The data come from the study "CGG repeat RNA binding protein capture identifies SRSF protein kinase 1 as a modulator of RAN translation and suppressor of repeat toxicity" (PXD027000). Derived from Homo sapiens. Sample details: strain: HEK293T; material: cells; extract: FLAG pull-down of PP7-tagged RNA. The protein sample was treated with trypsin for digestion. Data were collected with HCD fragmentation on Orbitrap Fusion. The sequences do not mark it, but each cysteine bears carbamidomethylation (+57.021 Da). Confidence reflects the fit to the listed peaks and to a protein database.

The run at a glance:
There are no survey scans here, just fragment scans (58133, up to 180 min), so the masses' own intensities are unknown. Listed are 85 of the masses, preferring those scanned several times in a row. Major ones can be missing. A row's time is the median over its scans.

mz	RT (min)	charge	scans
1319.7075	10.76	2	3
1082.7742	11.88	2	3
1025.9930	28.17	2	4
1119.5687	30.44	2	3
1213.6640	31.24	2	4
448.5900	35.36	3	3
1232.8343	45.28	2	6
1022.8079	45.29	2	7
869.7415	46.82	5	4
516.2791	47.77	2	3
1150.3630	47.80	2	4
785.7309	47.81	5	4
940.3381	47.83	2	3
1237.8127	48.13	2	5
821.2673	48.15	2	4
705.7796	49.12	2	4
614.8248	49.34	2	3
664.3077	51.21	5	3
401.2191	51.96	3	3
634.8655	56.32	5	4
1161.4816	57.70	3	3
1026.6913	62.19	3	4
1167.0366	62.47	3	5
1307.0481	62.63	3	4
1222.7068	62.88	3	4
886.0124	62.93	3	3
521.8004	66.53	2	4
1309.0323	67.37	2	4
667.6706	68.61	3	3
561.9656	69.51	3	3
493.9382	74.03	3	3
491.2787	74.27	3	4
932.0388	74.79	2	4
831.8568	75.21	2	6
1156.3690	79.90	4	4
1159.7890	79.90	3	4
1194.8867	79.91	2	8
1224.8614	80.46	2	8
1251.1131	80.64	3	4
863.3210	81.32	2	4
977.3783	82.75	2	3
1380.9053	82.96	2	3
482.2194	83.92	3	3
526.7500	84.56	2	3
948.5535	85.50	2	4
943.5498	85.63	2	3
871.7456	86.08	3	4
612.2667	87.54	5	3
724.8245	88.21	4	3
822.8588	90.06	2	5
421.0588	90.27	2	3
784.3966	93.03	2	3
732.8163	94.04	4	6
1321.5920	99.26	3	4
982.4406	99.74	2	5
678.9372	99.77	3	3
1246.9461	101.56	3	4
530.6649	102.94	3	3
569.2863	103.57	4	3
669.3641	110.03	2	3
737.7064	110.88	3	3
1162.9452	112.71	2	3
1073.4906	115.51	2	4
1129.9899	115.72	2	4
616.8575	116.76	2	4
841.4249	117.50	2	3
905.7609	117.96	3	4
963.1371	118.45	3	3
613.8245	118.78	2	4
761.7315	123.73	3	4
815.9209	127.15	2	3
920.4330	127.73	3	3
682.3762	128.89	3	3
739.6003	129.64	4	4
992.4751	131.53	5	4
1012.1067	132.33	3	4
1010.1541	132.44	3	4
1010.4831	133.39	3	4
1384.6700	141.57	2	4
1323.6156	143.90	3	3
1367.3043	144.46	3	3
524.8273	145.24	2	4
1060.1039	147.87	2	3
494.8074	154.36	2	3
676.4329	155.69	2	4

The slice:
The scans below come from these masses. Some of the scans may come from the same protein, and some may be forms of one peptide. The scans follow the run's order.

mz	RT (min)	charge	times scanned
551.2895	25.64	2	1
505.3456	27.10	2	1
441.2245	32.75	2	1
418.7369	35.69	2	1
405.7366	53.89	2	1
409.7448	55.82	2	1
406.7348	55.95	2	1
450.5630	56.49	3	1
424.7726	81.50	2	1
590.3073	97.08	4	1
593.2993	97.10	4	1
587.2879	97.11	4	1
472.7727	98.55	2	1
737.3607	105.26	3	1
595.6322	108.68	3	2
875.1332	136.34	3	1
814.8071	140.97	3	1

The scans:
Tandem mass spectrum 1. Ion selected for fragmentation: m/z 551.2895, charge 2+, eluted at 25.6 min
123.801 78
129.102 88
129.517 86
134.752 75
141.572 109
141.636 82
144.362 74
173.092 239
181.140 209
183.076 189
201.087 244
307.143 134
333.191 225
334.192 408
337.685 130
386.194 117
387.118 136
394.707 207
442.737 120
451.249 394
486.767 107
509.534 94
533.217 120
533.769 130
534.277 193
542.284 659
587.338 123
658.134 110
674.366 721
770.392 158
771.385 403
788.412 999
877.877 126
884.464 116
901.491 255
Possible peptides:
1. EALNSCNK[+4.0251]R[+6.0201] (confident)
Matched peaks: y1 181.140 | y4 587.338 | y5 674.366 | y5++ 337.685 | y6 788.412 | y6++ 394.707 | y7 901.491 | y7++ 451.249 | y8++ 486.767 | b2 201.087 | y6-H2O 770.392 | y6-NH3 771.385 | y6-NH3++ 386.194 | y7-NH3 884.464 | y7-NH3++ 442.737 | b2-H2O 183.076 | a2 173.092 | p-H2O++ 542.284

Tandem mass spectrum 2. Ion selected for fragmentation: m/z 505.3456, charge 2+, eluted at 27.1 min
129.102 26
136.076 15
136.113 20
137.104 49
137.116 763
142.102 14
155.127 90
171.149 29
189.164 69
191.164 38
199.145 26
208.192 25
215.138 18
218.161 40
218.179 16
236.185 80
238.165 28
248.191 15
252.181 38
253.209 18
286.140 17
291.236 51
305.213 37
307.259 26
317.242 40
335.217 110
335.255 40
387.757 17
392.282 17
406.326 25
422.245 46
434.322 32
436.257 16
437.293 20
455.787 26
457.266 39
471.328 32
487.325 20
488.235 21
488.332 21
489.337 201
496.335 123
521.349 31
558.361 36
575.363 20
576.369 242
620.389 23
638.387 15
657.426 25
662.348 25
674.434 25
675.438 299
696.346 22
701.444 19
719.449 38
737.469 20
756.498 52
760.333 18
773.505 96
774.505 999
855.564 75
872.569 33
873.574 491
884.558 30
Possible peptides:
1. K[+8.0142]VVVSPTK[+8.0142]K[+8.0142] (confident)
Matched peaks: y1 155.127 | y2 291.236 | y3 392.282 | y4 489.337 | y5 576.369 | y6 675.438 | y7 774.505 | y7++ 387.757 | y8 873.574 | y8++ 437.293 | b2 236.185 | b3 335.255 | b4 434.322 | b5 521.349 | b7 719.449 | b8 855.564 | y1-H2O 137.116 | y4-H2O 471.328 | y5-H2O 558.361 | y6-H2O 657.426 | y7-H2O 756.498 | b3-H2O 317.242 | b7-H2O 701.444 | a2 208.192 | a3 307.259 | a4 406.326 | p-H2O++ 496.335 | int(VV-CO) 171.149 | int(VV) 199.145 | int(TK[+8.0142]) 238.165 | int(SPT) 286.140 | int(PTK[+8.0142]) 335.217 | int(SPTK[+8.0142]) 422.245

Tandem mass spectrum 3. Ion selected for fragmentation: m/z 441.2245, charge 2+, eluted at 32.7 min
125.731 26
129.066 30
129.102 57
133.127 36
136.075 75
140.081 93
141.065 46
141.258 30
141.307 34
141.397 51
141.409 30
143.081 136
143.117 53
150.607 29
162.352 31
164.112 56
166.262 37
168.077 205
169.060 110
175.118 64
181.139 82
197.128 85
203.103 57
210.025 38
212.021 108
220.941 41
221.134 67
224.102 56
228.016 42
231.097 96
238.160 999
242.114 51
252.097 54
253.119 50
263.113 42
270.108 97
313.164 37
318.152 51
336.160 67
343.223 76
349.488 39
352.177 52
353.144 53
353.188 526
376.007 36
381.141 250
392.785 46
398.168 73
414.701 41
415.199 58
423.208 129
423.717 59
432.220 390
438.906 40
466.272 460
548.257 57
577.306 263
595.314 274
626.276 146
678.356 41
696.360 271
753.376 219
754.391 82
Possible peptides:
1. QGTEIDGR[+6.0201] (confident)
Matched peaks: y1 181.139 | y2 238.160 | y3 353.188 | y4 466.272 | y5 595.314 | y6 696.360 | y7 753.376 | y1-NH3 164.112 | y2-NH3 221.134 | y3-NH3 336.160 | y5-H2O 577.306 | y6-H2O 678.356 | b2-H2O 168.077 | b2-NH3 169.060 | b3-NH3 270.108 | b4-H2O 398.168 | b6-H2O 626.276 | p-H2O++ 432.220 | int(TE-CO) 203.103 | int(TE) 231.097

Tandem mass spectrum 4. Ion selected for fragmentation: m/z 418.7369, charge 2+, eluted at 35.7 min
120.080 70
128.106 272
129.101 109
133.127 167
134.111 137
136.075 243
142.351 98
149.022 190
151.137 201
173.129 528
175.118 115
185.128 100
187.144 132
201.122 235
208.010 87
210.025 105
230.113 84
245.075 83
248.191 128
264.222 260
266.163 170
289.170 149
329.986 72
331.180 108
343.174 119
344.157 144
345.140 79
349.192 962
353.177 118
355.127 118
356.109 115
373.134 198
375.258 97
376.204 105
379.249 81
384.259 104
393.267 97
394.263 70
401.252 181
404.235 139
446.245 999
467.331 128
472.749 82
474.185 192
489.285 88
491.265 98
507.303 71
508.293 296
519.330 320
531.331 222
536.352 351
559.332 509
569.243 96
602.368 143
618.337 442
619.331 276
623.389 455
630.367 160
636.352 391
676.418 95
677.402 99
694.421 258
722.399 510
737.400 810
Possible peptides:
1. VTQDELK[+4.0251] (confident)
Matched peaks: y1 151.137 | y2 264.222 | y3 393.267 | y4 508.293 | y5 636.352 | y6 737.400 | b2 201.122 | y1-H2O 133.127 | y1-NH3 134.111 | y3-H2O 375.258 | y4-NH3 491.265 | y5-H2O 618.337 | y5-NH3 619.331 | a2 173.129 | int(TQD) 345.140 | int(QDE-H2O) 355.127 | int(QDE) 373.134 | int(TQDE) 474.185

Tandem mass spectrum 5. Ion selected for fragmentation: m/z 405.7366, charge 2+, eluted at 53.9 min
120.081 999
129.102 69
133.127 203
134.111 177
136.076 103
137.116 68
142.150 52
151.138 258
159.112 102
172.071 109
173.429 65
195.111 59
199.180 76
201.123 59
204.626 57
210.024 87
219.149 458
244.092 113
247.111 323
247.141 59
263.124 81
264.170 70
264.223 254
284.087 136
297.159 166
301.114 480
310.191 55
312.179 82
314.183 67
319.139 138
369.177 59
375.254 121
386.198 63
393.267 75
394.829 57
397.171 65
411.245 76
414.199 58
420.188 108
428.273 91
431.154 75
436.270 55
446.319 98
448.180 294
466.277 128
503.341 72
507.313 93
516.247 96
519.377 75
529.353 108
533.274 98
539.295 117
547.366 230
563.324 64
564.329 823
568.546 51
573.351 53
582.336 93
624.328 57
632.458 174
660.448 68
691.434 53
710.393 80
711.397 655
Possible peptides:
1. VFGNEIK[+4.0251] (confident)
Matched peaks: y1 151.138 | y2 264.223 | y3 393.267 | y4 507.313 | y5 564.329 | y6 711.397 | b2 247.141 | y1-H2O 133.127 | y1-NH3 134.111 | y3-H2O 375.254 | a2 219.149 | int(GN) 172.071 | int(NE) 244.092 | int(GNE) 301.114 | int(FGN) 319.139 | int(GNEI) 414.199 | int(FGNE) 448.180 | imm. F 120.081

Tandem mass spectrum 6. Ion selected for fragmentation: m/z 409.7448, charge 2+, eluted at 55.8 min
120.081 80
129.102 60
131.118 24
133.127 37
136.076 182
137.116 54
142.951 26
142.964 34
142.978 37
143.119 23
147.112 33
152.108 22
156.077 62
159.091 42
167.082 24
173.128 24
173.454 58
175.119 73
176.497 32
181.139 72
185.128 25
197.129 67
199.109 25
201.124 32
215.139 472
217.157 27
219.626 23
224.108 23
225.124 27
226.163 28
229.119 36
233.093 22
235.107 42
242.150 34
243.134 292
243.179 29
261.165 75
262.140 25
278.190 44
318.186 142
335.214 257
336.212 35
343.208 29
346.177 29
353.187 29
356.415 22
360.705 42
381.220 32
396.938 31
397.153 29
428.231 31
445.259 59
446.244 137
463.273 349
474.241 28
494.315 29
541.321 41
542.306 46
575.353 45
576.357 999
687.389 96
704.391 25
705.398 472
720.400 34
Possible peptides:
1. LELQGPR[+6.0201] (confident)
Matched peaks: y1 181.139 | y2 278.190 | y3 335.214 | y4 463.273 | y5 576.357 | y6 705.398 | b2 243.134 | y2-NH3 261.165 | y3-NH3 318.186 | y4-H2O 445.259 | y4-NH3 446.244 | y6-H2O 687.389 | b2-H2O 225.124 | a2 215.139 | int(LQ) 242.150

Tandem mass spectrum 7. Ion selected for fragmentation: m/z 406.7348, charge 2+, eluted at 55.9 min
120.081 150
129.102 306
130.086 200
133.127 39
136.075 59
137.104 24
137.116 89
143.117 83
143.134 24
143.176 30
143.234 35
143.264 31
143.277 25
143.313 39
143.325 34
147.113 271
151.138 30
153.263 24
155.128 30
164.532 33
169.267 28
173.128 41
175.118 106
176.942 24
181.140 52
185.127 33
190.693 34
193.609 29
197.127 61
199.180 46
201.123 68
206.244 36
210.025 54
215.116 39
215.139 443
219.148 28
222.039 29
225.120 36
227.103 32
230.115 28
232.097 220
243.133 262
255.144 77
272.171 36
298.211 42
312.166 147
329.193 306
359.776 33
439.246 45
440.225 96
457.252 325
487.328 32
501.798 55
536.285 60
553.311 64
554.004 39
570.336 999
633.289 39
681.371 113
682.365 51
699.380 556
Compared with scan 6, this peptide measures about 6.02 Da lighter. Recurring here: scan 6's b2. Shifted by that mass: scan 6's y1 to 175.118, y2 to 272.171, y3 to 329.193, y4 to 457.252, y5 to 570.336.
Possible peptides:
1. LELQGPR (confident)
Matched peaks: y1 175.118 | y2 272.171 | y3 329.193 | y4 457.252 | y5 570.336 | y6 699.380 | b2 243.133 | y2-NH3 255.144 | y3-NH3 312.166 | y4-NH3 440.225 | y5-NH3 553.311 | y6-H2O 681.371 | b2-H2O 225.120 | a2 215.139

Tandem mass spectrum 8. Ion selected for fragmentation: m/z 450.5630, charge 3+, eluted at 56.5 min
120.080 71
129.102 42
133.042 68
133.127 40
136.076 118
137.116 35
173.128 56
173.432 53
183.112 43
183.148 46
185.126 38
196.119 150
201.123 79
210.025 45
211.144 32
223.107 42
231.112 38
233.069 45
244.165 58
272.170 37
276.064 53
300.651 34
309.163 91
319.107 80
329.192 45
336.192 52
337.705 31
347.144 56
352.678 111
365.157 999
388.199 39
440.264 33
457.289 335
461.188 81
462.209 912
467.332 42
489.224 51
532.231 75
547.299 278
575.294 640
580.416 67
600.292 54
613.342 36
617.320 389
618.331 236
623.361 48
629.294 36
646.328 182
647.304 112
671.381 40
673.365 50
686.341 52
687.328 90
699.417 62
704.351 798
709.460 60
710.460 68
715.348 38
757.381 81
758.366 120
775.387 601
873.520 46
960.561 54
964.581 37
Possible peptides: no confident match

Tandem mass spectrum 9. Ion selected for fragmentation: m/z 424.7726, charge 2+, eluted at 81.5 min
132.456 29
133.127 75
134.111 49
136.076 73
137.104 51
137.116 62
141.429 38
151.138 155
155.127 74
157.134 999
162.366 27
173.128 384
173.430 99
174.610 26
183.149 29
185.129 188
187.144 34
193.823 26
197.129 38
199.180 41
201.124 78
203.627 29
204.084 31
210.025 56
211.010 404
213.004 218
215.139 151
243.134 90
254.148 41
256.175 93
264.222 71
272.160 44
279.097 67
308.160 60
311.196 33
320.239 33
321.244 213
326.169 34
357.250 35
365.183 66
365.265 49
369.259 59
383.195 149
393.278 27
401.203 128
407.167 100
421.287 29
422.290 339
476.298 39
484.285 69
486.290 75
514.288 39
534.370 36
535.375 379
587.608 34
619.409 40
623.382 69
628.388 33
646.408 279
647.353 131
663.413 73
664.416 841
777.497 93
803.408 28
Possible peptides:
1. ALELTGLK[+4.0251] (confident)
Matched peaks: y1 151.138 | y2 264.222 | y3 321.244 | y4 422.290 | y5 535.375 | y6 664.416 | y7 777.497 | b2 185.129 | y1-H2O 133.127 | y1-NH3 134.111 | y6-H2O 646.408 | a2 157.134 | int(LT-CO) 187.144 | int(LT-H2O) 197.129 | int(LT) 215.139 | int(LE) 243.134 | int(LTG-H2O) 254.148 | int(LTG) 272.160 | int(ELTG) 401.203

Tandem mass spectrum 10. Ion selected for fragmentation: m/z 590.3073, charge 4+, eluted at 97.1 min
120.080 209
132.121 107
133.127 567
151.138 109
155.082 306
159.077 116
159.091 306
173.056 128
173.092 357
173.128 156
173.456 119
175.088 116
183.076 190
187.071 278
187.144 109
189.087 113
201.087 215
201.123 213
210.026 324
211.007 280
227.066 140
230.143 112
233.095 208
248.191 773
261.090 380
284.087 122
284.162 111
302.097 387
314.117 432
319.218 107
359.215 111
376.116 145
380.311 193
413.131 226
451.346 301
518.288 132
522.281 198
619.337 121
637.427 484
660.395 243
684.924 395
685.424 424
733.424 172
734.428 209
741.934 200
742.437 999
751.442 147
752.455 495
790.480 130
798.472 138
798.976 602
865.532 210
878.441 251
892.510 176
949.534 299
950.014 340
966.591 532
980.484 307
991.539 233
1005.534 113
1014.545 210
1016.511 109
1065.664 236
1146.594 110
Possible peptides:
1. EAMEDGEIDGNK[+4.0251]VTLDWAK[+4.0251]PK[+4.0251] (confident)
Matched peaks: y1 151.138 | y2 248.191 | y3 380.311 | y4 451.346 | y5 637.427 | y5++ 319.218 | y6 752.455 | y7 865.532 | y8 966.591 | y9 1065.664 | y12++ 684.924 | y13++ 742.437 | y14++ 798.976 | y17++ 949.534 | b2 201.087 | y1-H2O 133.127 | y13-H2O++ 733.424 | y18-NH3++ 1005.534 | b2-H2O 183.076 | b3-H2O 314.117 | a2 173.092 | int(GE-CO) 159.077 | int(DG) 173.056 | int(VT-CO) 173.128 | int(GE) 187.071 | int(VT) 201.123 | int(ME-CO) 233.095 | int(ME) 261.090 | int(EDG-H2O) 284.087 | int(EDG) 302.097 | int(MED) 376.116 | imm. W 159.091 | y12++ M+1 685.424

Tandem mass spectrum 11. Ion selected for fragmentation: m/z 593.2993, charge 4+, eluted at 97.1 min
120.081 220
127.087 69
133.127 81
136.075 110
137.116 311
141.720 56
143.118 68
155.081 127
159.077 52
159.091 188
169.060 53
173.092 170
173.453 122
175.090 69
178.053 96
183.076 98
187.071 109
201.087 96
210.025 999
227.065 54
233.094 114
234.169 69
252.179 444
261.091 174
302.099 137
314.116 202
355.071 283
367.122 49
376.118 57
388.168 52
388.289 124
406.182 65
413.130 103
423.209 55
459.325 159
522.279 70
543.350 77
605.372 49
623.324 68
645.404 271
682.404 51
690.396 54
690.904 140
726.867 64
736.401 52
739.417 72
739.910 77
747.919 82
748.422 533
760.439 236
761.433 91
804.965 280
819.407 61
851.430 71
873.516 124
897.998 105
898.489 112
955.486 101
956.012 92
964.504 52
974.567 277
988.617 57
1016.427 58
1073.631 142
Compared with scan 10, this peptide measures about 11.97 Da heavier. Recurring here: that scan's b2. Moved by the same mass, divided by the ion's charge: scan 10's y12++ to 690.904, y13++ to 748.422, y14++ to 804.965.
Possible peptides:
1. EAMEDGEIDGNK[+8.0142]VTLDWAK[+8.0142]PK[+8.0142] (confident)
Matched peaks: y2 252.179 | y3 388.289 | y4 459.325 | y5 645.404 | y6 760.439 | y7 873.516 | y8 974.567 | y9 1073.631 | y10++ 605.372 | y12++ 690.904 | y13++ 748.422 | y14++ 804.965 | y16++ 897.998 | b2 201.087 | y1-H2O 137.116 | y2-H2O 234.169 | y13-H2O++ 739.417 | y13-NH3++ 739.910 | b2-H2O 183.076 | b3-H2O 314.116 | a2 173.092 | int(GE-CO) 159.077 | int(GE-H2O) 169.060 | int(GE) 187.071 | int(ME-CO) 233.094 | int(ME) 261.091 | int(EDG) 302.099 | int(MED) 376.118 | int(DGNK[+8.0142]) 423.209 | imm. W 159.091

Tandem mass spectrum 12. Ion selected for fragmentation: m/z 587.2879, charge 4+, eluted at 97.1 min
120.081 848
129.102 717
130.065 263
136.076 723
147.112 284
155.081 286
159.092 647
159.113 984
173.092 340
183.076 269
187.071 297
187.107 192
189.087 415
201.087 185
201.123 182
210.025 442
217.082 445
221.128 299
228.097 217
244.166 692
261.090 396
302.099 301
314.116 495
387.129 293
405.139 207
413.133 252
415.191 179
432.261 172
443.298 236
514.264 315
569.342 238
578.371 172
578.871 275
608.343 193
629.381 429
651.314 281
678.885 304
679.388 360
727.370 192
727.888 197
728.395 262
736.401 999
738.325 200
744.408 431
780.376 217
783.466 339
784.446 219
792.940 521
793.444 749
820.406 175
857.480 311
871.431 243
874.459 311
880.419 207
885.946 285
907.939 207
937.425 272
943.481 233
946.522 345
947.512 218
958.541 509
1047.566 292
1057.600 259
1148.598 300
Against scan 10, this peptide measures about 12.08 Da lighter. Recurring here: that scan's b2. Shifted by that mass, divided by the ion's charge: scan 10's y12++ to 678.885, y13++ to 736.401, y14++ to 792.940, y17++ to 943.481.
Possible peptides:
1. EAMEDGEIDGNKVTLDWAKPK (confident)
Matched peaks: y1 147.112 | y2 244.166 | y4 443.298 | y5 629.381 | y6 744.408 | y7 857.480 | y8 958.541 | y9 1057.600 | y12++ 678.885 | y13++ 736.401 | y14++ 792.940 | y17++ 943.481 | b2 201.087 | y1-H2O 129.102 | y6-NH3 727.370 | y13-NH3++ 727.888 | b2-H2O 183.076 | b3-H2O 314.116 | a2 173.092 | int(EDG) 302.099 | int(DGNK) 415.191 | imm. W 159.092 | y12++ M+1 679.388 | y13-NH3++ M+1 728.395 | y14++ M+1 793.444

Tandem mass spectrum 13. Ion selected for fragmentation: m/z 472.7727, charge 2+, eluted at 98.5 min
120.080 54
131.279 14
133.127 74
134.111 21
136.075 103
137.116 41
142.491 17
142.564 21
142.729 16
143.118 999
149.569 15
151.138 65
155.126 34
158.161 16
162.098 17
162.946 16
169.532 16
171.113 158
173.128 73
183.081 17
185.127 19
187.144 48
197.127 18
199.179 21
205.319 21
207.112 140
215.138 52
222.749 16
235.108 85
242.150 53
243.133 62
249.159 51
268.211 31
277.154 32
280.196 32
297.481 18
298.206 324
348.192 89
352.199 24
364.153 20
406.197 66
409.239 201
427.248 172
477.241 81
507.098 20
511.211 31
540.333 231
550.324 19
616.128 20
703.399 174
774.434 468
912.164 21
Possible peptides:
1. GIAYIEFK[+4.0251] (confident)
Matched peaks: y1 151.138 | y2 298.206 | y3 427.248 | y4 540.333 | y5 703.399 | y5++ 352.199 | y6 774.434 | b2 171.113 | b3 242.150 | y1-H2O 133.127 | y1-NH3 134.111 | y2-H2O 280.196 | y3-H2O 409.239 | a2 143.118 | int(IA) 185.127 | int(AY-CO) 207.112 | int(IE-CO) 215.138 | int(AY) 235.108 | int(IE) 243.133 | int(YI-CO) 249.159 | int(YI) 277.154 | int(IAY) 348.192 | int(YIE) 406.197 | imm. F 120.080 | imm. Y 136.075

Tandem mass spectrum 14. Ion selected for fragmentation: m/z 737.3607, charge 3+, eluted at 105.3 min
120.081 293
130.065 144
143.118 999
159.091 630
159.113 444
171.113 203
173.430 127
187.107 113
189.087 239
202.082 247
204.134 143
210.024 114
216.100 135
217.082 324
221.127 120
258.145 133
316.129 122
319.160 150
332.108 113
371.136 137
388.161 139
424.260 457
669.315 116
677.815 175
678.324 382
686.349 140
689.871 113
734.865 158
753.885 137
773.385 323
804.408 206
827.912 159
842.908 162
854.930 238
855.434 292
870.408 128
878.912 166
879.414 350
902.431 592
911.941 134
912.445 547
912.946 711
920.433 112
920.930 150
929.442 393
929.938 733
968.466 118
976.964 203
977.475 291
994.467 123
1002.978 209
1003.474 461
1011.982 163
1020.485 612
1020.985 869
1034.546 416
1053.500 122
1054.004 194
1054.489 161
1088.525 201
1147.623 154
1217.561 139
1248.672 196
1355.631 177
Possible peptides:
1. GLSEDTTEETLK[+4.0251]ESFDGSVR[+6.0201] (confident)
Matched peaks: y4 424.260 | y6 686.349 | y7 773.385 | y8 902.431 | y9 1034.546 | y10 1147.623 | y11 1248.672 | y13++ 753.885 | y14++ 804.408 | y15++ 854.930 | y16++ 912.445 | y17++ 976.964 | y18++ 1020.485 | b2 171.113 | b3 258.145 | y17-NH3++ 968.466 | y18-NH3++ 1011.982 | a2 143.118 | int(SED) 332.108 | imm. F 120.081 | y15++ M+1 855.434 | y16++ M+1 912.946 | y18++ M+1 1020.985

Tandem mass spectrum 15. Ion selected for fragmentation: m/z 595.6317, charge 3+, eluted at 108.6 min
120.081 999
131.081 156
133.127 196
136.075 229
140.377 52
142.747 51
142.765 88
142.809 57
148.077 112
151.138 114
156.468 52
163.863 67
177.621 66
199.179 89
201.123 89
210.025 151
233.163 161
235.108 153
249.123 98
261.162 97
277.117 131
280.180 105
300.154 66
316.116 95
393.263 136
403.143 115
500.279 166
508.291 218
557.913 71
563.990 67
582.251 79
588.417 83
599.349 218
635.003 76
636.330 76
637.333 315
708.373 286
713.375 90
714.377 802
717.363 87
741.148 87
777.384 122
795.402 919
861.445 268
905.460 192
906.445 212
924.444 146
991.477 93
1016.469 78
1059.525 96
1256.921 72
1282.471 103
Possible peptides:
1. K[+4.0251]FGYVDFESAEDLEK[+4.0251] (confident)
Matched peaks: y1 151.138 | y2 280.180 | y3 393.263 | y4 508.291 | y5 637.333 | y6 708.373 | y7 795.402 | y8 924.444 | b4 500.279 | b5 599.349 | b6 714.377 | b7 861.445 | y1-H2O 133.127 | y7-H2O 777.384 | int(FE-CO) 249.123 | int(FE) 277.117 | int(AED) 316.116 | int(SAED) 403.143 | imm. F 120.081 | imm. Y 136.075

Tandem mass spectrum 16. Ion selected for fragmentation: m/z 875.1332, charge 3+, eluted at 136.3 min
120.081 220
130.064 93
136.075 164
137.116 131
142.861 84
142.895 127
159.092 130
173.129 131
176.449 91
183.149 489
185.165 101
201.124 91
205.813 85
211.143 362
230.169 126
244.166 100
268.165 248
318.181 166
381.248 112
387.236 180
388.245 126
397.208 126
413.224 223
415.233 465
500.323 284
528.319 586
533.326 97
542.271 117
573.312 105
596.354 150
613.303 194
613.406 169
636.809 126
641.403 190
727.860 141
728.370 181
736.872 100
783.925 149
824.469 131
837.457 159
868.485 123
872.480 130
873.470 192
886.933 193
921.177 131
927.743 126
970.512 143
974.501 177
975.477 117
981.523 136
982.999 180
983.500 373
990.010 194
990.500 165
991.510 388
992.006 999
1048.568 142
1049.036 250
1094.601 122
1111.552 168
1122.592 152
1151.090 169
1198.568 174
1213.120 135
Possible peptides:
1. IPIGFIPLGETSSLSHTLFAESGNK[+8.0142] (probable)
Matched peaks: y4 413.224 | y5 542.271 | y6 613.303 | y8 873.470 | y9 974.501 | y10 1111.552 | y17++ 886.933 | y19++ 992.006 | b2 211.143 | b4 381.248 | b5 528.319 | b6 641.403 | y1-H2O 137.116 | y19-H2O++ 982.999 | y19-NH3++ 983.500 | a2 183.149 | a5 500.323 | a6 613.406 | int(PIG) 268.165 | int(IGF) 318.181 | int(PLGE) 397.208 | int(PIGF) 415.233 | imm. F 120.081

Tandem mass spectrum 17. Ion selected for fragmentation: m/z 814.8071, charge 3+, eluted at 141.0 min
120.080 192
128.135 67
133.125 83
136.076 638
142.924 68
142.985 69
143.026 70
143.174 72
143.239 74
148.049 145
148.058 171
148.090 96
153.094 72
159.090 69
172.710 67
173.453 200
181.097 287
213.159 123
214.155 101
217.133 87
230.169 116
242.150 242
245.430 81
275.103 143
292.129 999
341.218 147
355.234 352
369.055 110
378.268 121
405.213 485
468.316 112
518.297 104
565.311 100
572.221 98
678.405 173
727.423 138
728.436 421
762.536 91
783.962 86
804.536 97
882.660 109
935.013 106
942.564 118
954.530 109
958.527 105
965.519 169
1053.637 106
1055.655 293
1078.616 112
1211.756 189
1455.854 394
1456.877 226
Possible peptides:
1. YQLLQLVEPFGVISNHLILNK[+4.0251] (probable)
Matched peaks: y3 378.268 | y8 942.564 | y9 1055.655 | y11 1211.756 | y13 1455.854 | y13++ 728.436 | b2 292.129 | b3 405.213 | b4 518.297 | y14-H2O++ 783.962 | y17-NH3++ 954.530 | b2-NH3 275.103 | int(LV) 213.159 | int(QL-CO) 214.155 | int(QL) 242.150 | int(QLV) 341.218 | int(QLL) 355.234 | int(LLQL) 468.316 | imm. F 120.080 | imm. Y 136.076

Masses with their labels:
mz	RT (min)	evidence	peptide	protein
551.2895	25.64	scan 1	EALNSCNK[+4.0251]R[+6.0201]	NCL
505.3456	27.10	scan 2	K[+8.0142]VVVSPTK[+8.0142]K[+8.0142]	NCL
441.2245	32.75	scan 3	QGTEIDGR[+6.0201]	NCL
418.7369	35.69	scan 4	VTQDELK[+4.0251]	NCL
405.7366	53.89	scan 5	VFGNEIK[+4.0251]	NCL
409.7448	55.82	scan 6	LELQGPR[+6.0201]	NCL (or a close relative)
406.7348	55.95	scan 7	LELQGPR	NCL (or a close relative)
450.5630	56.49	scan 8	not assigned	-
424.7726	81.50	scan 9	ALELTGLK[+4.0251]	NCL
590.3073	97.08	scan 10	EAMEDGEIDGNK[+4.0251]VTLDWAK[+4.0251]PK[+4.0251]	NCL
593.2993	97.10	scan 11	EAMEDGEIDGNK[+8.0142]VTLDWAK[+8.0142]PK[+8.0142]	NCL
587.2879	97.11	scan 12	EAMEDGEIDGNKVTLDWAKPK	NCL
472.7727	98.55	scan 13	GIAYIEFK[+4.0251]	NCL
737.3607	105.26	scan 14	GLSEDTTEETLK[+4.0251]ESFDGSVR[+6.0201]	NCL
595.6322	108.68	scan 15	K[+4.0251]FGYVDFESAEDLEK[+4.0251]	NCL
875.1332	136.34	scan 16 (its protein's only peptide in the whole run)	IPIGFIPLGETSSLSHTLFAESGNK[+8.0142]	AGK (rests on one peptide)
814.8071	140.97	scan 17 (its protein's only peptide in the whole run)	YQLLQLVEPFGVISNHLILNK[+4.0251]	MATR3 (rests on one peptide)

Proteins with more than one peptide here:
- Scans 1, 2, 3, 4, 5, 6, 7, 9, 10, 11, 12, 13, 14 and 15: 11 peptides of Nucleolin (NCL, P19338). These scans cover residues 63-71, 348-377, 404-410, 430-437, 450-457, 538-546, 555-561, 578-597 and 628-648 of its 710 residues. 1 of the peptides could also come from a close relative.